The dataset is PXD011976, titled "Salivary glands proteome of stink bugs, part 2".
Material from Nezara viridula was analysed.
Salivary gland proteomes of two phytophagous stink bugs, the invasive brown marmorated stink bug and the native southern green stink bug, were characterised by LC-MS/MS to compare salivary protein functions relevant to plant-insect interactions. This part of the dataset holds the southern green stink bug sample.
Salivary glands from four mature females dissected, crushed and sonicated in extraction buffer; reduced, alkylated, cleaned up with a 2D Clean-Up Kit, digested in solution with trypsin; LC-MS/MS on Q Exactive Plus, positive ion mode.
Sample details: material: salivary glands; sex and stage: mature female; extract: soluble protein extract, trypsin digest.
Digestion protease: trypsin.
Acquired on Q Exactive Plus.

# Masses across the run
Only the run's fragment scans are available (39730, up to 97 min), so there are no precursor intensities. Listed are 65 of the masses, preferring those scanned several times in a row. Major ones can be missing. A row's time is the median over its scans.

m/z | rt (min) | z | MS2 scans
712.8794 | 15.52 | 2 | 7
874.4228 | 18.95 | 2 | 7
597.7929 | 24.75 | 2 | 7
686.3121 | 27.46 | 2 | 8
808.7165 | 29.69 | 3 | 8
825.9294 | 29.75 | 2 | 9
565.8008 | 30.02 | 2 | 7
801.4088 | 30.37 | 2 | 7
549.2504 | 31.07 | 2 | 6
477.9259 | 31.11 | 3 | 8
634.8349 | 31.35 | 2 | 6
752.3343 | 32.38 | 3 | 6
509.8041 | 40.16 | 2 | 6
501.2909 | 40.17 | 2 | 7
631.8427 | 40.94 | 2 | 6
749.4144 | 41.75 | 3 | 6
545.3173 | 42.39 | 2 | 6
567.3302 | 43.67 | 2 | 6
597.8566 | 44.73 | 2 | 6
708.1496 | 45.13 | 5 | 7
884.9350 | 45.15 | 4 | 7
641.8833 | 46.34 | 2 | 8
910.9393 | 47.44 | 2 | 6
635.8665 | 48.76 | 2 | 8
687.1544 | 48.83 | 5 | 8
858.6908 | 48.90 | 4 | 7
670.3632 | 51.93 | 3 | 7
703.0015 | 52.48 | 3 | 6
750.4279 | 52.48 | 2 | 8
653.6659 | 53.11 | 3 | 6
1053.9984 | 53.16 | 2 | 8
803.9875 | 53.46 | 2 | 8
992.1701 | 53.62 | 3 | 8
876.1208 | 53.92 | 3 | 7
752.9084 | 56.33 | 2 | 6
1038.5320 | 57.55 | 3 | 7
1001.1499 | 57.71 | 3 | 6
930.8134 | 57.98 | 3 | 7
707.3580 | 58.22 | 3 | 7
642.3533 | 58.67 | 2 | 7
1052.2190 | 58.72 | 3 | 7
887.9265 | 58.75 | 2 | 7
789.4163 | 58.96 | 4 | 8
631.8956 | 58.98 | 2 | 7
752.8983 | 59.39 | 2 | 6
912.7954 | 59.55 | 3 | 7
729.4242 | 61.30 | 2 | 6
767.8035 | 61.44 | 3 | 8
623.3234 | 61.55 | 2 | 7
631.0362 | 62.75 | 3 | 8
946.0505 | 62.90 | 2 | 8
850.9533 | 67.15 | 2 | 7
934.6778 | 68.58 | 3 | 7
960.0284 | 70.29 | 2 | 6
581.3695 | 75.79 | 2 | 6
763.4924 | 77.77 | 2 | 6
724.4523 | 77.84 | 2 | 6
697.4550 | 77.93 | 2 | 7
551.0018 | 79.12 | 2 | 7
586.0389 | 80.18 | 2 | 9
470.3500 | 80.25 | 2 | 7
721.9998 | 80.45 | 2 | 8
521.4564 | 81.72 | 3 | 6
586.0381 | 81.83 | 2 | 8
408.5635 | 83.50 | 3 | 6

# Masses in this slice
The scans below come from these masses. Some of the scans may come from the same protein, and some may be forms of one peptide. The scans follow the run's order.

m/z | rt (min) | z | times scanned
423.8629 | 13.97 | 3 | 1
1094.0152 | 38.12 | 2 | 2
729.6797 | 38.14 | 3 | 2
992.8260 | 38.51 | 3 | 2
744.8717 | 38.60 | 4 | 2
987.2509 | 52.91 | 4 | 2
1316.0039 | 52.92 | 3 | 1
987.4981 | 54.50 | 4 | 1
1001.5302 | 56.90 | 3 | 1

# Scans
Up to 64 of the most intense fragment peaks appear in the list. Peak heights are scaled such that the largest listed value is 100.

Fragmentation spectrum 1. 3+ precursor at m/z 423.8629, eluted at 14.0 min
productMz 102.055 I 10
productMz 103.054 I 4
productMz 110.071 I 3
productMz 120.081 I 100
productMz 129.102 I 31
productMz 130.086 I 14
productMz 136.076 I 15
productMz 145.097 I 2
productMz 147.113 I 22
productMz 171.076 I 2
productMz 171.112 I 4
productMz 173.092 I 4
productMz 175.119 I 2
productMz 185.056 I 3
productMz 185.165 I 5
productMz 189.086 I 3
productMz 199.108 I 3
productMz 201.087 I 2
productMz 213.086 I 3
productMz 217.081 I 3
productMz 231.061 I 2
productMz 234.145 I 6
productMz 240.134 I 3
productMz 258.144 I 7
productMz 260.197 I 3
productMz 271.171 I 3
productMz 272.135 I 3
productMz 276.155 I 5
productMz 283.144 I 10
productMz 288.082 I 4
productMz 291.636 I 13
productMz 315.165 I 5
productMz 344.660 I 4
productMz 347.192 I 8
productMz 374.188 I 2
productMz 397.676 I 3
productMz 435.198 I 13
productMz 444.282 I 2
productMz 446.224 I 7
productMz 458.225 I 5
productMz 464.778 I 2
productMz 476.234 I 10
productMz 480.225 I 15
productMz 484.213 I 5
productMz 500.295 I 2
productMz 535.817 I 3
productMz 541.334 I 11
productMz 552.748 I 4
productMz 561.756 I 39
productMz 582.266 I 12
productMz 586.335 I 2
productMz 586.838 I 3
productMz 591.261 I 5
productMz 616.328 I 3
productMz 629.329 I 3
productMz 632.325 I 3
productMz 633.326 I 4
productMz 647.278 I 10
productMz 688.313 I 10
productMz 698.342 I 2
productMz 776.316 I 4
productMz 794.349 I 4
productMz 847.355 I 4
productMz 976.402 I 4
Fragment annotation: 147.113 y1, 276.155 y2, 347.192 y3, 476.234 y4, 591.261 y5, 688.313 y6, 344.660 y6^2+, 480.225 y8^2+, 561.756 y9^2+, 582.266 b4, 291.636 b4^2+, 794.349 b6, 397.676 b6^2+, 129.102 y1-H2O, 130.086 y1-NH3, 258.144 y2-H2O, 458.225 y4-H2O, 552.748 y9-H2O^2+, 283.144 a2, 173.092 EA-CO internal, 201.087 EA internal, 213.086 DP internal, 272.135 RD internal, 435.198 YRD internal, 484.213 RDPD internal, 102.055 E immonium, 120.081 F immonium, 136.076 Y immonium
Possible peptides:
#1 FYRDPDEAEK | 99%
Source protein: Small ribosomal subunit protein uS2 (NEZAVI_LOCUS2155, A0A9P0H343)

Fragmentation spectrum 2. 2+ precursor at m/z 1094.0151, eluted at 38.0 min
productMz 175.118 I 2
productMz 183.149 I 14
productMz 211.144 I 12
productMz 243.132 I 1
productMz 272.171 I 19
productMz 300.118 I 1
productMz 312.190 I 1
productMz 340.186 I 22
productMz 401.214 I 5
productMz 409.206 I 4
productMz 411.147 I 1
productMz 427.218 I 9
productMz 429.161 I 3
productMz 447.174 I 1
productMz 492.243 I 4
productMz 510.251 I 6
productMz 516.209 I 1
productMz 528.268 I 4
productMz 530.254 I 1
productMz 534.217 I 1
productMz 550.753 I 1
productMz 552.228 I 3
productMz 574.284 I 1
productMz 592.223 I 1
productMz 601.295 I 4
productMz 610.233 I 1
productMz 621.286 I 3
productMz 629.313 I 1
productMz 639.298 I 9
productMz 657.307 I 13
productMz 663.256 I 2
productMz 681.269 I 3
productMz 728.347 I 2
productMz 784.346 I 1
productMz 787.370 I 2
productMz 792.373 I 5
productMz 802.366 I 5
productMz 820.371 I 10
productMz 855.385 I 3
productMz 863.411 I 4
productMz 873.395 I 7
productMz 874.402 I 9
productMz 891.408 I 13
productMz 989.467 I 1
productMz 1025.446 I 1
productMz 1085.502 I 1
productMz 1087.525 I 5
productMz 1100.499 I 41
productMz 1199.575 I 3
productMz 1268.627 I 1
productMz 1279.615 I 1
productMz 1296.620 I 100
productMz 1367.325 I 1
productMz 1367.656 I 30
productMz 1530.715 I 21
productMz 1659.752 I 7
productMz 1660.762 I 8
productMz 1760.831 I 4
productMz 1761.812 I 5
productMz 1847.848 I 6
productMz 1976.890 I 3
Fragment annotation: 175.118 y1, 272.171 y2, 401.214 y3, 530.254 y4, 601.295 y5, 787.370 y6, 874.402 y7, 1100.499 y9, 550.753 y9^2+, 1199.575 y10, 1296.620 y11, 1367.656 y12, 1530.715 y13, 1659.752 y14, 1847.848 y16, 1976.890 y17, 211.144 b2, 340.186 b3, 427.218 b4, 528.268 b5, 657.307 b6, 820.371 b7, 891.408 b8, 1087.525 b10, 409.206 b4-H2O, 510.251 b5-H2O, 639.298 b6-H2O, 802.366 b7-H2O, 873.395 b8-H2O, 183.149 a2, 312.190 a3, 629.313 a6, 792.373 a7, 863.411 a8, 1085.502 precursor-NH3^2+, 243.132 IE internal, 447.174 ESTE internal, 516.209 WAEE internal, 1660.762 y14 13C
Possible peptides:
#1 PIESTEYAPVPESWAEEPR | 99%
Source protein: Small ribosomal subunit protein uS2 (NEZAVI_LOCUS2155, A0A9P0H343)

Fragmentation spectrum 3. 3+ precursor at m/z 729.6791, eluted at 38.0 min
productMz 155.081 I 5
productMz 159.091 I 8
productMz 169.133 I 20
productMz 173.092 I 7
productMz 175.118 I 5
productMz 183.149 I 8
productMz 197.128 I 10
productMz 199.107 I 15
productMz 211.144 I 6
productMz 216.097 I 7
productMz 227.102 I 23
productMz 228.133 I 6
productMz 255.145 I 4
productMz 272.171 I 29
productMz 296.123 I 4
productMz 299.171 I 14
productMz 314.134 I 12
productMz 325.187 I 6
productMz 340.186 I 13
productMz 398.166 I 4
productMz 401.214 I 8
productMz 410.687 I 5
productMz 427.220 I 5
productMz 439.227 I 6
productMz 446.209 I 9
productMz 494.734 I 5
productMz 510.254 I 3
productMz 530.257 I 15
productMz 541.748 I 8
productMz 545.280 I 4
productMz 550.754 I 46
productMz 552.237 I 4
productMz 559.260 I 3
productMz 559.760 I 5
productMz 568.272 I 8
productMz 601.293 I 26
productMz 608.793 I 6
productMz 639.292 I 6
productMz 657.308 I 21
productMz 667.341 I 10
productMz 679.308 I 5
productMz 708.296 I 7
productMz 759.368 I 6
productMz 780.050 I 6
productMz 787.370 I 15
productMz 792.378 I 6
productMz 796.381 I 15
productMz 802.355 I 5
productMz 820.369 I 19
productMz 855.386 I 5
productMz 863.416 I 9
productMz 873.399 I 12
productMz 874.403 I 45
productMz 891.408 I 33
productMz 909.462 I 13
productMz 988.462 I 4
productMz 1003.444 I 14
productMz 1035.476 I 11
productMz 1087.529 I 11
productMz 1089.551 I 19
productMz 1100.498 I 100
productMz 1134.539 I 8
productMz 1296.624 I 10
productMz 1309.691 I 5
The same neutral mass as scan 2, at another charge and at about the same time. Recurring here: that scan's y3, y4, y5, y6, y7, y9, y9^2+ and y11.
Fragment annotation: 175.118 y1, 272.171 y2, 401.214 y3, 530.257 y4, 601.293 y5, 787.370 y6, 874.403 y7, 1003.444 y8, 1100.498 y9, 550.754 y9^2+, 1296.624 y11, 211.144 b2, 340.186 b3, 427.220 b4, 657.308 b6, 820.369 b7, 891.408 b8, 988.462 b9, 1087.529 b10, 255.145 y2-NH3, 541.748 y9-H2O^2+, 510.254 b5-H2O, 639.292 b6-H2O, 802.355 b7-H2O, 873.399 b8-H2O, 183.149 a2, 792.378 a7, 863.416 a8, 169.133 PV-CO internal, 197.128 PV internal, 199.107 PE-CO internal, 227.102 PE internal, 296.123 PES-H2O internal, 314.134 PES internal, 159.091 W immonium
Possible peptides:
#1 PIESTEYAPVPESWAEEPR | 99%
Source protein: Small ribosomal subunit protein uS2 (NEZAVI_LOCUS2155, A0A9P0H343)

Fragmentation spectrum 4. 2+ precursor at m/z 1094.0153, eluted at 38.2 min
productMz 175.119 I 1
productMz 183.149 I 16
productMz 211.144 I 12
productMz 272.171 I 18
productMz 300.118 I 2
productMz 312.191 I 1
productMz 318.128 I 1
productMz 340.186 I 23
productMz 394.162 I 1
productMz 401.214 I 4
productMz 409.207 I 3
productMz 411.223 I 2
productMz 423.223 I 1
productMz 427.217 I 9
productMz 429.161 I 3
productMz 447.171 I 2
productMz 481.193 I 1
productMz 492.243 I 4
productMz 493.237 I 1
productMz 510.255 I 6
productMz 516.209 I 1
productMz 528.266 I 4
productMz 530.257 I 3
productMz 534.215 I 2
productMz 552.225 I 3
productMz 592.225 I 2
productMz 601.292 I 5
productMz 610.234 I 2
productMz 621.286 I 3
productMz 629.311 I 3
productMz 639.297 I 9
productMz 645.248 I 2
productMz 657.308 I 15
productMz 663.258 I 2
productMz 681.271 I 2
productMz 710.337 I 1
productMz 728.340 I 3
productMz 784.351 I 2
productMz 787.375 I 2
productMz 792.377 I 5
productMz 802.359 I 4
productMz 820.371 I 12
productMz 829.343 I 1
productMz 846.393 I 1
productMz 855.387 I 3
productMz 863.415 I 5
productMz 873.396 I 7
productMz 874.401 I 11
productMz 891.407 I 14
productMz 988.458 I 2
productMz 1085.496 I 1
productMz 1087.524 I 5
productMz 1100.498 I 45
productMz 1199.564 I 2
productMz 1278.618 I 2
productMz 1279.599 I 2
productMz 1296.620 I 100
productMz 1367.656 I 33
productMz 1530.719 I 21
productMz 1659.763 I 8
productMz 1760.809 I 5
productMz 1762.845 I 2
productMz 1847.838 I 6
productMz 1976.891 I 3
Same precursor as scan 2 and at about the same time. Recurring here: that scan's y9, y10, y11, y12, y13, y14, y16 and y17.
Fragment annotation: 175.119 y1, 272.171 y2, 401.214 y3, 530.257 y4, 601.292 y5, 787.375 y6, 874.401 y7, 1100.498 y9, 1199.564 y10, 1296.620 y11, 1367.656 y12, 1530.719 y13, 1659.763 y14, 1760.809 y15, 1847.838 y16, 1976.891 y17, 211.144 b2, 340.186 b3, 427.217 b4, 528.266 b5, 657.308 b6, 820.371 b7, 891.407 b8, 988.458 b9, 1087.524 b10, 1278.618 y11-H2O, 1279.599 y11-NH3, 409.207 b4-H2O, 510.255 b5-H2O, 639.297 b6-H2O, 802.359 b7-H2O, 873.396 b8-H2O, 183.149 a2, 312.191 a3, 629.311 a6, 792.377 a7, 863.415 a8, 1085.496 precursor-NH3^2+, 300.118 EST-H2O internal, 318.128 EST internal, 394.162 TEY internal, 423.223 PVPE internal, 447.171 ESTE internal, 481.193 STEY internal, 516.209 WAEE internal
Possible peptides:
#1 PIESTEYAPVPESWAEEPR | 99%
Source protein: Small ribosomal subunit protein uS2 (NEZAVI_LOCUS2155, A0A9P0H343)

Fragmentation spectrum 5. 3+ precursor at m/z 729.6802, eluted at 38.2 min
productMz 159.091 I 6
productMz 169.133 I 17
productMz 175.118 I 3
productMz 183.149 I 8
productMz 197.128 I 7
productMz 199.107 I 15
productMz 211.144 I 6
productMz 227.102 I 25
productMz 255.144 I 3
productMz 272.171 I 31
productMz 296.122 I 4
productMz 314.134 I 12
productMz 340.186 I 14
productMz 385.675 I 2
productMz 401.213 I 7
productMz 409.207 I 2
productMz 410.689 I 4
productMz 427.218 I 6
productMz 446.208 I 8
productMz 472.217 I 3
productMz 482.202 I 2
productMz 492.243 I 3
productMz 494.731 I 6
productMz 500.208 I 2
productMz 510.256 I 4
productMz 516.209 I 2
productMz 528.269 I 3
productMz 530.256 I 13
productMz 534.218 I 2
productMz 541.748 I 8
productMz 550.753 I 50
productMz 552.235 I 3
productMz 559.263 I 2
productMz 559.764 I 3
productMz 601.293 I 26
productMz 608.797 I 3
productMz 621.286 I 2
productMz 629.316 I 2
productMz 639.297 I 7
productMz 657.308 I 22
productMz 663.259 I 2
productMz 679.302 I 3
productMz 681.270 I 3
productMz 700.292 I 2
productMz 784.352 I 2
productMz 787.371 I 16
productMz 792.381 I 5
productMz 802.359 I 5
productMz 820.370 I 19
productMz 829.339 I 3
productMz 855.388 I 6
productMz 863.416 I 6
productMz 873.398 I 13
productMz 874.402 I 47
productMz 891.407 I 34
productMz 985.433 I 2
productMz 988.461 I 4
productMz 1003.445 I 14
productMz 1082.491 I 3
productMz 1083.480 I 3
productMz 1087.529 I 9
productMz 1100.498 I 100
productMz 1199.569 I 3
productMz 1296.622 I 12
Same neutral mass as scan 4, at another charge and at about the same time. The peaks in common include scan 4's y3, y4, y5, y6, y7, y9, y10 and y11.
Fragment annotation: 175.118 y1, 272.171 y2, 401.213 y3, 530.256 y4, 601.293 y5, 787.371 y6, 874.402 y7, 1003.445 y8, 1100.498 y9, 550.753 y9^2+, 1199.569 y10, 1296.622 y11, 211.144 b2, 340.186 b3, 427.218 b4, 528.269 b5, 657.308 b6, 820.370 b7, 891.407 b8, 988.461 b9, 1087.529 b10, 255.144 y2-NH3, 385.675 y6-NH3^2+, 985.433 y8-H2O, 1082.491 y9-H2O, 1083.480 y9-NH3, 541.748 y9-H2O^2+, 409.207 b4-H2O, 510.256 b5-H2O, 639.297 b6-H2O, 802.359 b7-H2O, 873.398 b8-H2O, 183.149 a2, 629.316 a6, 863.416 a8, 169.133 PV-CO internal, 197.128 PV internal, 199.107 PE-CO internal, 227.102 PE internal, 296.122 PES-H2O internal, 314.134 PES internal, 516.209 WAEE internal, 700.292 PESWAE internal, 159.091 W immonium
Possible peptides:
#1 PIESTEYAPVPESWAEEPR | 99%
Source protein: Small ribosomal subunit protein uS2 (NEZAVI_LOCUS2155, A0A9P0H343)

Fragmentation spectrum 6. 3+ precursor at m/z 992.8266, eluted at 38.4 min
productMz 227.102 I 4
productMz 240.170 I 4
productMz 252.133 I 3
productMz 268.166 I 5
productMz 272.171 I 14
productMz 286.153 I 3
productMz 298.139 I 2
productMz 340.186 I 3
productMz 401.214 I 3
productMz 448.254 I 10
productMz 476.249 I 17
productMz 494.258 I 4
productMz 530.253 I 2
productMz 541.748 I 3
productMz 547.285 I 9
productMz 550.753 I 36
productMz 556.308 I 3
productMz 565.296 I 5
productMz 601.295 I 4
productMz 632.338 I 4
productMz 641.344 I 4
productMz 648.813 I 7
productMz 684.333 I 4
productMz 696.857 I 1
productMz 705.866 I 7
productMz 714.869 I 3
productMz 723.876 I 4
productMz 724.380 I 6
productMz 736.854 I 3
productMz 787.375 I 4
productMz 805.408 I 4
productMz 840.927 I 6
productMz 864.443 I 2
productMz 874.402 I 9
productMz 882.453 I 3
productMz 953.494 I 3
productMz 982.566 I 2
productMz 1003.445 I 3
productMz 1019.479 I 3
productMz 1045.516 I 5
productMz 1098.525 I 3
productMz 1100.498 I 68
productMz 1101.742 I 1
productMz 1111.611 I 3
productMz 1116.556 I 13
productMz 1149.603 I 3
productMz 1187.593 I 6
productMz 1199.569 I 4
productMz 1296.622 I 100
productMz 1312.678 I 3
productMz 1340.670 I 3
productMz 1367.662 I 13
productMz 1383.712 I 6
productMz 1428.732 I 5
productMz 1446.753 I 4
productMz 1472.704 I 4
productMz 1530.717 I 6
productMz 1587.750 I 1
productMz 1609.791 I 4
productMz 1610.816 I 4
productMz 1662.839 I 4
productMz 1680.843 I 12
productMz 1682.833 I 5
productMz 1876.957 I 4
Relative to scan 5, this peptide measures about 789.44 Da heavier. The peaks in common include scan 5's y5, y6, y7, y8, y9, y9^2+, y10 and y11. Moved by the same mass: scan 5's b6 to 1446.753 (b14 here), b8 to 1680.843 (b16 here), b10 to 1876.957 (b18 here).
Fragment annotation: 272.171 y2, 401.214 y3, 530.253 y4, 601.295 y5, 787.375 y6, 874.402 y7, 1003.445 y8, 1100.498 y9, 550.753 y9^2+, 1199.569 y10, 1296.622 y11, 648.813 y11^2+, 1367.662 y12, 684.333 y12^2+, 1530.717 y13, 227.102 b2, 298.139 b3, 494.258 b5, 565.296 b6, 1446.753 b14, 723.876 b14^2+, 805.408 b15^2+, 1680.843 b16, 840.927 b16^2+, 1876.957 b18, 541.748 y9-H2O^2+, 476.249 b5-H2O, 547.285 b6-H2O, 982.566 b10-H2O, 1111.611 b11-H2O, 556.308 b11-H2O^2+, 1428.732 b14-H2O, 714.869 b14-H2O^2+, 1662.839 b16-H2O, 268.166 APV internal, 340.186 PIE internal, 724.380 b14^2+ 13C
Possible peptides:
#1 EPAPVAPKPIESTEYAPVPESWAEEPR | 99%
Source protein: Small ribosomal subunit protein uS2 (NEZAVI_LOCUS2155, A0A9P0H343)

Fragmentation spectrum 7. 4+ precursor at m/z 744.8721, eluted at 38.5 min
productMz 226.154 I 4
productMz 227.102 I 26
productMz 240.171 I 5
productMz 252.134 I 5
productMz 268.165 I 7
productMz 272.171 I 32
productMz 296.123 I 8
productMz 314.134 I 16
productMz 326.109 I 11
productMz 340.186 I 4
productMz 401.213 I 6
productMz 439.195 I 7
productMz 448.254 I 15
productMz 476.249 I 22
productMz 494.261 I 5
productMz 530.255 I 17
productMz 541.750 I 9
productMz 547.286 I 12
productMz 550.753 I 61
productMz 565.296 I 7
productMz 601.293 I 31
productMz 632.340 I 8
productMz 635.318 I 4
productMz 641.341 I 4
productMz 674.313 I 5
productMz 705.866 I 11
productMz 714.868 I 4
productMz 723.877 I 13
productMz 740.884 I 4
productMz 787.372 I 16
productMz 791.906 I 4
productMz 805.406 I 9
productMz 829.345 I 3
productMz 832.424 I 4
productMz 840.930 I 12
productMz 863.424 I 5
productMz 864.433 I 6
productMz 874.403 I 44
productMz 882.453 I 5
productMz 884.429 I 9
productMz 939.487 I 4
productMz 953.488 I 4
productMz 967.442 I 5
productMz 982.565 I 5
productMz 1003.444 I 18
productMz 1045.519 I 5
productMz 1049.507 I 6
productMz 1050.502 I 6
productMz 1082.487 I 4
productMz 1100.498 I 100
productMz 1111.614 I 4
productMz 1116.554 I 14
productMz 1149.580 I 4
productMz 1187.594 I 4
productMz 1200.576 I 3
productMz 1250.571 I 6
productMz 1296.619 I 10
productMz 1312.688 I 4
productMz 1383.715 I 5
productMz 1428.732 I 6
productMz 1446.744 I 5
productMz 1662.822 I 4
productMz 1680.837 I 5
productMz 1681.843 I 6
The same neutral mass as scan 6, at another charge and at about the same time. Shared peaks include scan 6's y4, y5, y6, y7, y8, y9, y9^2+ and y11.
Fragment annotation: 272.171 y2, 401.213 y3, 530.255 y4, 601.293 y5, 787.372 y6, 874.403 y7, 1003.444 y8, 1100.498 y9, 550.753 y9^2+, 1296.619 y11, 227.102 b2, 494.261 b5, 565.296 b6, 1446.744 b14, 723.877 b14^2+, 805.406 b15^2+, 1680.837 b16, 840.930 b16^2+, 1082.487 y9-H2O, 541.750 y9-H2O^2+, 476.249 b5-H2O, 547.286 b6-H2O, 982.565 b10-H2O, 1111.614 b11-H2O, 1428.732 b14-H2O, 714.868 b14-H2O^2+, 1662.822 b16-H2O, 226.154 PK internal, 268.165 APV internal, 296.123 PES-H2O internal, 314.134 PES internal, 340.186 PIE internal, 1681.843 b16 13C
Possible peptides:
#1 EPAPVAPKPIESTEYAPVPESWAEEPR | 99%
Source protein: Small ribosomal subunit protein uS2 (NEZAVI_LOCUS2155, A0A9P0H343)

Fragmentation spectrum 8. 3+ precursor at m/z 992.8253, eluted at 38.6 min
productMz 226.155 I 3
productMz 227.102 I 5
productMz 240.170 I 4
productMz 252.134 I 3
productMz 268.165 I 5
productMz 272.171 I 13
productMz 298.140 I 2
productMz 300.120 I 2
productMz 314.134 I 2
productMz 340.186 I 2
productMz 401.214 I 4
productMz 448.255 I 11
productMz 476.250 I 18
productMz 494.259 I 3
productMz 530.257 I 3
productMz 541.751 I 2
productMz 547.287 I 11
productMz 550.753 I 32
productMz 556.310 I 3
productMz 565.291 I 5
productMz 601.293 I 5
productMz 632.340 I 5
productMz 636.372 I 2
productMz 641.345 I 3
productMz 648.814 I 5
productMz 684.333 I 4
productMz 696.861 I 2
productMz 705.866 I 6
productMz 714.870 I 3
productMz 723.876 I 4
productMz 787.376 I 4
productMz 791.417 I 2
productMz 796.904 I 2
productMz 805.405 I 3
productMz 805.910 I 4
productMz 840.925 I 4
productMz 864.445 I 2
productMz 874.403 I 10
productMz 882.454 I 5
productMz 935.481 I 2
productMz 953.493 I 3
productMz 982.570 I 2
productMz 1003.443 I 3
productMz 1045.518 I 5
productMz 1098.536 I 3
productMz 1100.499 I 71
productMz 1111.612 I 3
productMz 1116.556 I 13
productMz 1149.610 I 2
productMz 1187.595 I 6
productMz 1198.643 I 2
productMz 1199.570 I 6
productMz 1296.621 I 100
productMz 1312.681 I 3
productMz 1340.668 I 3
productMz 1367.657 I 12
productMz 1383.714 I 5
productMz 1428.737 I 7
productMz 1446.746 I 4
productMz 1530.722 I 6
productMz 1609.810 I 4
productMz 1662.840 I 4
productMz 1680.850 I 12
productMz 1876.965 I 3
The same precursor as scan 6 and at about the same time. The peaks in common include scan 6's y9, y9^2+, y10, y11, y11^2+, y12, y12^2+ and y13.
Fragment annotation: 272.171 y2, 401.214 y3, 530.257 y4, 601.293 y5, 787.376 y6, 874.403 y7, 1003.443 y8, 1100.499 y9, 550.753 y9^2+, 1199.570 y10, 1296.621 y11, 648.814 y11^2+, 1367.657 y12, 684.333 y12^2+, 1530.722 y13, 227.102 b2, 298.140 b3, 494.259 b5, 1446.746 b14, 723.876 b14^2+, 1609.810 b15, 805.405 b15^2+, 1680.850 b16, 840.925 b16^2+, 1876.965 b18, 541.751 y9-H2O^2+, 476.250 b5-H2O, 547.287 b6-H2O, 982.570 b10-H2O, 1111.612 b11-H2O, 556.310 b11-H2O^2+, 1198.643 b12-H2O, 1428.737 b14-H2O, 714.870 b14-H2O^2+, 1662.840 b16-H2O, 226.155 PK internal, 268.165 APV internal, 314.134 PES internal, 340.186 PIE internal, 805.910 b15^2+ 13C
Possible peptides:
#1 EPAPVAPKPIESTEYAPVPESWAEEPR | 99%
Source protein: Small ribosomal subunit protein uS2 (NEZAVI_LOCUS2155, A0A9P0H343)

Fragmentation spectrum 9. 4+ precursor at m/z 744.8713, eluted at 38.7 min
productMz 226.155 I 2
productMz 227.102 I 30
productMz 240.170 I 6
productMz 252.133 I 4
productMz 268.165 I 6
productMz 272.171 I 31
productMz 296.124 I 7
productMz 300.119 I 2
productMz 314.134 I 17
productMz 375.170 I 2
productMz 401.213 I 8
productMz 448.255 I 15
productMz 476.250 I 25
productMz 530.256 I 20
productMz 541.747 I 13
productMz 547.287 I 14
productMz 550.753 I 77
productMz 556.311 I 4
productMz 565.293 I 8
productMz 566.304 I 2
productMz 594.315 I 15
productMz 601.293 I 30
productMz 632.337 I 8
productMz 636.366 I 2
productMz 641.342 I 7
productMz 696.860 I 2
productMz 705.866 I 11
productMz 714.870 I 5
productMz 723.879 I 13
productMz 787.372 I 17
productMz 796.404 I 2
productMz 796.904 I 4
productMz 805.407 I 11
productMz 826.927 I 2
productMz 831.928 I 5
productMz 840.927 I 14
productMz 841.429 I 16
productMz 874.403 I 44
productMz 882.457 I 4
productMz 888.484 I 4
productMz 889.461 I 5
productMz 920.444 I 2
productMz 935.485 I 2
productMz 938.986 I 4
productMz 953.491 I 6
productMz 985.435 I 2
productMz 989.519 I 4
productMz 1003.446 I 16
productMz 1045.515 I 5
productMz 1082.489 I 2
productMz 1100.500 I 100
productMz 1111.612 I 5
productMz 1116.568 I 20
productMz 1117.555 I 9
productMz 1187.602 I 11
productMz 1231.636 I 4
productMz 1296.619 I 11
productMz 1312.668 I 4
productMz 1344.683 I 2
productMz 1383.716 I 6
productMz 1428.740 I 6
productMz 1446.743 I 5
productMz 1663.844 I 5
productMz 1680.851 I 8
The same neutral mass as scan 6, in a different charge state and at about the same time. The peaks in common include scan 6's y4, y5, y6, y7, y8, y9, y9^2+ and y11.
Fragment annotation: 272.171 y2, 401.213 y3, 530.256 y4, 601.293 y5, 787.372 y6, 874.403 y7, 1003.446 y8, 1100.500 y9, 550.753 y9^2+, 1296.619 y11, 227.102 b2, 565.293 b6, 1446.743 b14, 723.879 b14^2+, 805.407 b15^2+, 1680.851 b16, 840.927 b16^2+, 938.986 b18^2+, 985.435 y8-H2O, 1082.489 y9-H2O, 541.747 y9-H2O^2+, 476.250 b5-H2O, 547.287 b6-H2O, 1111.612 b11-H2O, 556.311 b11-H2O^2+, 1428.740 b14-H2O, 714.870 b14-H2O^2+, 796.404 b15-H2O^2+, 831.928 b16-H2O^2+, 226.155 PK internal, 268.165 APV internal, 296.124 PES-H2O internal, 314.134 PES internal, 841.429 b16^2+ 13C
Possible peptides:
#1 EPAPVAPKPIESTEYAPVPESWAEEPR | 99%
Source protein: Small ribosomal subunit protein uS2 (NEZAVI_LOCUS2155, A0A9P0H343)

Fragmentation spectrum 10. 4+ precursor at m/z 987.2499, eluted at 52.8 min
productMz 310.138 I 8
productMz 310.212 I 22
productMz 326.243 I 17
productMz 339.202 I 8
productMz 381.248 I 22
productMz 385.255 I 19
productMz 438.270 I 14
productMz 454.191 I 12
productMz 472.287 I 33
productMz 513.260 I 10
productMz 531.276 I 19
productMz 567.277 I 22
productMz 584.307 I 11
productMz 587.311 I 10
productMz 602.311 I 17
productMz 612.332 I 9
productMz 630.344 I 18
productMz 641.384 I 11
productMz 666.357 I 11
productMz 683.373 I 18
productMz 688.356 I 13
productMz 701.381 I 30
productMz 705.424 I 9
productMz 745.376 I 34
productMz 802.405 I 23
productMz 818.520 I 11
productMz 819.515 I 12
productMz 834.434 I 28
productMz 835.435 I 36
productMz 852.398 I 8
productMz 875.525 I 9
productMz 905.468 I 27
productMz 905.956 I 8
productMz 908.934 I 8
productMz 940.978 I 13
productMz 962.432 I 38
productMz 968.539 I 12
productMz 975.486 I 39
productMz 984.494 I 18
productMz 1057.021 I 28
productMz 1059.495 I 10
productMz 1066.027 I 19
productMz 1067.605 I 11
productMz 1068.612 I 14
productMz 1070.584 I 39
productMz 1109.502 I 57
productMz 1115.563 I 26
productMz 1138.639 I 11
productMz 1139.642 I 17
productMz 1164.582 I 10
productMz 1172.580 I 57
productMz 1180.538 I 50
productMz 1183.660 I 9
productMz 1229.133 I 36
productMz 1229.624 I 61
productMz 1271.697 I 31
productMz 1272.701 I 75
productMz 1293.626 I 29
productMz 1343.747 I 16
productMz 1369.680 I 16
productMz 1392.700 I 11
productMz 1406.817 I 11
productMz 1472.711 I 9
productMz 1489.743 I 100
Fragment annotation: 385.255 y3, 472.287 y4, 587.311 y5, 688.356 y6, 802.405 y7, 962.432 y8, 1109.502 y9, 1180.538 y10, 1293.626 y11, 1392.700 y12, 1489.743 y13, 745.376 y13^2+, 326.243 b3, 641.384 b6, 1369.680 b12, 905.468 b16^2+, 940.978 b17^2+, 984.494 b18^2+, 1066.027 b19^2+, 1115.563 b20^2+, 1172.580 b21^2+, 1229.133 b22^2+, 1472.711 y13-NH3, 975.486 b18-H2O^2+, 1057.021 b19-H2O^2+, 310.212 IPV internal, 339.202 QPI internal, 381.248 PVIA internal
Possible peptides:
#1 LLVVTDPHNDHQPITEASYVNIPVIAFC(cam)NTDSPLR | 99%
Source protein: Small ribosomal subunit protein uS2 (NEZAVI_LOCUS2155, A0A9P0H343)

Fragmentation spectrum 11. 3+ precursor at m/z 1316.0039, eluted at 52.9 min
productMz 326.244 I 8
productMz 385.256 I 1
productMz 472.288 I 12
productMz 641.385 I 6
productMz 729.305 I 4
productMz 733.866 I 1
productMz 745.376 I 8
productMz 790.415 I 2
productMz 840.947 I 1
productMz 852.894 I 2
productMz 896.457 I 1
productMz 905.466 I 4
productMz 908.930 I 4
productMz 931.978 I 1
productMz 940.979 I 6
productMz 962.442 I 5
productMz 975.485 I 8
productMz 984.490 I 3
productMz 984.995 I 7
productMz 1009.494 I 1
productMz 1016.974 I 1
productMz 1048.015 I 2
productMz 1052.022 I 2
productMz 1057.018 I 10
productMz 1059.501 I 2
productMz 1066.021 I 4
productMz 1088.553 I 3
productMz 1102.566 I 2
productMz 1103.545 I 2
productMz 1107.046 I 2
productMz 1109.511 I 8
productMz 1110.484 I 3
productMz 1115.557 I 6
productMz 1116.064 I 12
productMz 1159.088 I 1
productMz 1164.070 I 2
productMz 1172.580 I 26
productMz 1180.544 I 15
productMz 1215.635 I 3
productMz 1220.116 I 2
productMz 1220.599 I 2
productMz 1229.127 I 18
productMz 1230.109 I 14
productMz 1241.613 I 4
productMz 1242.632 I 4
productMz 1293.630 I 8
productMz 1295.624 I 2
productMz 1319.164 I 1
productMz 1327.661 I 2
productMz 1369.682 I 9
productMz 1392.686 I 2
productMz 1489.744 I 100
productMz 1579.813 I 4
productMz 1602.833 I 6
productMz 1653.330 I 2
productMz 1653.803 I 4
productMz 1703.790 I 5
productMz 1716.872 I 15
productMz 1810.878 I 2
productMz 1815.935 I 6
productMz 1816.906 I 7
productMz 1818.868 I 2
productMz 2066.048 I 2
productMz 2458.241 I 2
The same neutral mass as scan 10, at another charge and at about the same time. The peaks in common include scan 10's y4, y8, y9, y10, y11, y12, y13 and y13^2+.
Fragment annotation: 385.256 y3, 472.288 y4, 962.442 y8, 1109.511 y9, 1180.544 y10, 1293.630 y11, 1392.686 y12, 1489.744 y13, 745.376 y13^2+, 1602.833 y14, 1716.872 y15, 1815.935 y16, 2066.048 y18, 1653.330 y29^2+, 1810.878 y32^2+, 326.244 b3, 641.385 b6, 1241.613 b11, 1369.682 b12, 733.866 b13^2+, 1579.813 b14, 790.415 b14^2+, 840.947 b15^2+, 905.466 b16^2+, 940.979 b17^2+, 984.490 b18^2+, 1066.021 b19^2+, 1115.557 b20^2+, 1172.580 b21^2+, 1229.127 b22^2+, 896.457 b16-H2O^2+, 931.978 b17-H2O^2+, 975.485 b18-H2O^2+, 1057.018 b19-H2O^2+, 1107.046 b20-NH3^2+, 1164.070 b21-NH3^2+, 1220.116 b22-H2O^2+, 1220.599 b22-NH3^2+, 729.305 PHNDHQ internal, 984.995 b18^2+ 13C, 1116.064 b20^2+ 13C
Possible peptides:
#1 LLVVTDPHNDHQPITEASYVNIPVIAFC(cam)NTDSPLR | 99%
Source protein: Small ribosomal subunit protein uS2 (NEZAVI_LOCUS2155, A0A9P0H343)

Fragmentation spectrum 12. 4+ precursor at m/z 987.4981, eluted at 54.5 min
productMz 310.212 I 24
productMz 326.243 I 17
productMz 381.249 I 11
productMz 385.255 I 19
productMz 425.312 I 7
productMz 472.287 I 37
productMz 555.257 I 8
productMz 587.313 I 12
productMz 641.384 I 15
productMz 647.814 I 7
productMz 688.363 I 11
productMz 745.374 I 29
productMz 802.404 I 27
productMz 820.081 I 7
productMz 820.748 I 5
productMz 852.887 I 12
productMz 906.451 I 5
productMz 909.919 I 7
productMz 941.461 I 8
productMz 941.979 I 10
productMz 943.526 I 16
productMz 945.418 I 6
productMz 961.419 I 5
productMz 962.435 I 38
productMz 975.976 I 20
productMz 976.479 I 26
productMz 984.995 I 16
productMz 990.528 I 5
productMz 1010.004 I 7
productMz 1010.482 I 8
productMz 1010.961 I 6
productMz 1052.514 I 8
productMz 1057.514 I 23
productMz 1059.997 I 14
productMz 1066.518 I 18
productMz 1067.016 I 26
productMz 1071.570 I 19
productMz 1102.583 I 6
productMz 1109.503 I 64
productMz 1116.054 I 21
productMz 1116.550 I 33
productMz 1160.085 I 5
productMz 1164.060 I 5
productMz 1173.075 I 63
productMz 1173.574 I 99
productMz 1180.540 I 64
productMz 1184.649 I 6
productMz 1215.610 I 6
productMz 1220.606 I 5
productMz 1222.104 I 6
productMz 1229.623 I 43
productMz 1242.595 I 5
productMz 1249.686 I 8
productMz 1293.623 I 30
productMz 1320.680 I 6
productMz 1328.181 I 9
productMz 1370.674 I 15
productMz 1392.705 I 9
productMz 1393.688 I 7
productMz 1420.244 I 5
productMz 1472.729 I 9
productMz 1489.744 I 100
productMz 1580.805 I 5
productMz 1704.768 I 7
Against scan 11, the neutral mass is about 0.97 Da heavier. Shared peaks include that scan's y4, y8, y9, y10, y11, y12, y13 and y13^2+. Moved by the same mass, divided by the ion's charge: scan 11's b12 to 1370.674, b14 to 1580.805, b17^2+ to 941.461, b18^2+ to 984.995, b19^2+ to 1066.518.
Fragment annotation: 385.255 y3, 472.287 y4, 587.313 y5, 688.363 y6, 802.404 y7, 962.435 y8, 1109.503 y9, 555.257 y9^2+, 1180.540 y10, 1293.623 y11, 1392.705 y12, 1489.744 y13, 745.374 y13^2+, 326.243 b3, 425.312 b4, 641.384 b6, 990.528 b9, 1370.674 b12, 1580.805 b14, 941.461 b17^2+, 984.995 b18^2+, 1066.518 b19^2+, 1116.054 b20^2+, 1173.075 b21^2+, 1229.623 b22^2+, 820.081 b22^3+, 1220.606 b33^3+, 945.418 y8-NH3, 1472.729 y13-NH3, 975.976 b18-H2O^2+, 976.479 b18-NH3^2+, 1057.514 b19-H2O^2+, 1164.060 b21-H2O^2+, 310.212 IPV internal, 381.249 PVIA internal, 1067.016 b19^2+ 13C, 1116.550 b20^2+ 13C, 1173.574 b21^2+ 13C
Possible peptides:
#1 LLVVTDPHN(deam)DHQPITEASYVNIPVIAFC(cam)NTDSPLR | 95%
Source protein: Small ribosomal subunit protein uS2 (NEZAVI_LOCUS2155, A0A9P0H343)

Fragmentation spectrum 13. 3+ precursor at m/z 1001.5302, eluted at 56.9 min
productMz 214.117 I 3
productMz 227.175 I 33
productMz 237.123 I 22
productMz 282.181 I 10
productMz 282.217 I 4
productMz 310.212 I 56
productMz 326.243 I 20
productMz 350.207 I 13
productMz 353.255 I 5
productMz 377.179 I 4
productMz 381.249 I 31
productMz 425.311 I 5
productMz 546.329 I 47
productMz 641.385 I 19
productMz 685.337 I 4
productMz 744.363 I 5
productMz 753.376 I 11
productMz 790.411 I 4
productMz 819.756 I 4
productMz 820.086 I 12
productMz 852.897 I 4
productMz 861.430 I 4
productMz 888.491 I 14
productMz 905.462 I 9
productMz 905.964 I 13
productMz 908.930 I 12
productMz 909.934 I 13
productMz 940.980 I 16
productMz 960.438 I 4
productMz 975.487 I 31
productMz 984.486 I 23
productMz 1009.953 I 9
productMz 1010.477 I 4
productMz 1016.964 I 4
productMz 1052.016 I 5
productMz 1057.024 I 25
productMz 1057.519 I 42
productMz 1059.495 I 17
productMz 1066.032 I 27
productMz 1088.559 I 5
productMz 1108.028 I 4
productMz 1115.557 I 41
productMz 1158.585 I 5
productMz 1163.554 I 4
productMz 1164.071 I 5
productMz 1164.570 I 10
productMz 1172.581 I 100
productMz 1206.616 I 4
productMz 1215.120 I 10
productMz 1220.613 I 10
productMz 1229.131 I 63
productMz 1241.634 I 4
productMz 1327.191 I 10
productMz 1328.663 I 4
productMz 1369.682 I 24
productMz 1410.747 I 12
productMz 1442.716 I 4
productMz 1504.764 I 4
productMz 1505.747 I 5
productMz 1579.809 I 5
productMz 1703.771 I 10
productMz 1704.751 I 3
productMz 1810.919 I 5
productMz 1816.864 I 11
Against scan 10, this peptide measures about 943.40 Da lighter. Shared peaks include that scan's b12, b16^2+, b17^2+, b18^2+, b19^2+, b20^2+, b21^2+ and b22^2+. Shifted by that mass: scan 10's y13 to 546.329 (y5 here).
Fragment annotation: 237.123 y2, 350.207 y3, 546.329 y5, 227.175 b2, 326.243 b3, 425.311 b4, 641.385 b6, 1241.634 b11, 1369.682 b12, 685.337 b12^2+, 1579.809 b14, 790.411 b14^2+, 905.462 b16^2+, 940.980 b17^2+, 984.486 b18^2+, 1066.032 b19^2+, 1115.557 b20^2+, 1172.581 b21^2+, 1229.131 b22^2+, 1327.191 b24^2+, 975.487 b18-H2O^2+, 1057.024 b19-H2O^2+, 1057.519 b19-NH3^2+, 1164.071 b21-NH3^2+, 1220.613 b22-NH3^2+, 1410.747 b26-NH3^2+, 214.117 VN internal, 310.212 IPV internal, 377.179 YVN internal, 381.249 PVIA internal, 905.964 b16^2+ 13C, 1164.570 b21-NH3^2+ 13C
Possible peptides:
#1 LLVVTDPHNDHQPITEASYVNIPVIAF | 99%
Source protein: Small ribosomal subunit protein uS2 (NEZAVI_LOCUS2155, A0A9P0H343)

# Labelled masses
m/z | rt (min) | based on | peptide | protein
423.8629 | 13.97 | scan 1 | FYRDPDEAEK | Small ribosomal subunit protein uS2 (A0A9P0H343)
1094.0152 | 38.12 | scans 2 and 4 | PIESTEYAPVPESWAEEPR | Small ribosomal subunit protein uS2 (A0A9P0H343)
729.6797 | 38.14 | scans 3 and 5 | PIESTEYAPVPESWAEEPR | Small ribosomal subunit protein uS2 (A0A9P0H343)
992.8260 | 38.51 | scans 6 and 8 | EPAPVAPKPIESTEYAPVPESWAEEPR | Small ribosomal subunit protein uS2 (A0A9P0H343)
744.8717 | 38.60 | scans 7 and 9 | EPAPVAPKPIESTEYAPVPESWAEEPR | Small ribosomal subunit protein uS2 (A0A9P0H343)
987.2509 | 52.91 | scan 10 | LLVVTDPHNDHQPITEASYVNIPVIAFC(cam)NTDSPLR | Small ribosomal subunit protein uS2 (A0A9P0H343)
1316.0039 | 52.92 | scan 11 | LLVVTDPHNDHQPITEASYVNIPVIAFC(cam)NTDSPLR | Small ribosomal subunit protein uS2 (A0A9P0H343)
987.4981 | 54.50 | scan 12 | LLVVTDPHN(deam)DHQPITEASYVNIPVIAFC(cam)NTDSPLR | Small ribosomal subunit protein uS2 (A0A9P0H343)
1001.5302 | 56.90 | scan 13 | LLVVTDPHNDHQPITEASYVNIPVIAF | Small ribosomal subunit protein uS2 (A0A9P0H343)

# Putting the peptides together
- Scans 1, 2, 3, 4, 5, 6, 7, 8, 9, 10, 11, 12 and 13: 5 peptides of Small ribosomal subunit protein uS2 (NEZAVI_LOCUS2155, A0A9P0H343). These scans cover residues 121-155, 200-209 and 216-242 of its 293 residues.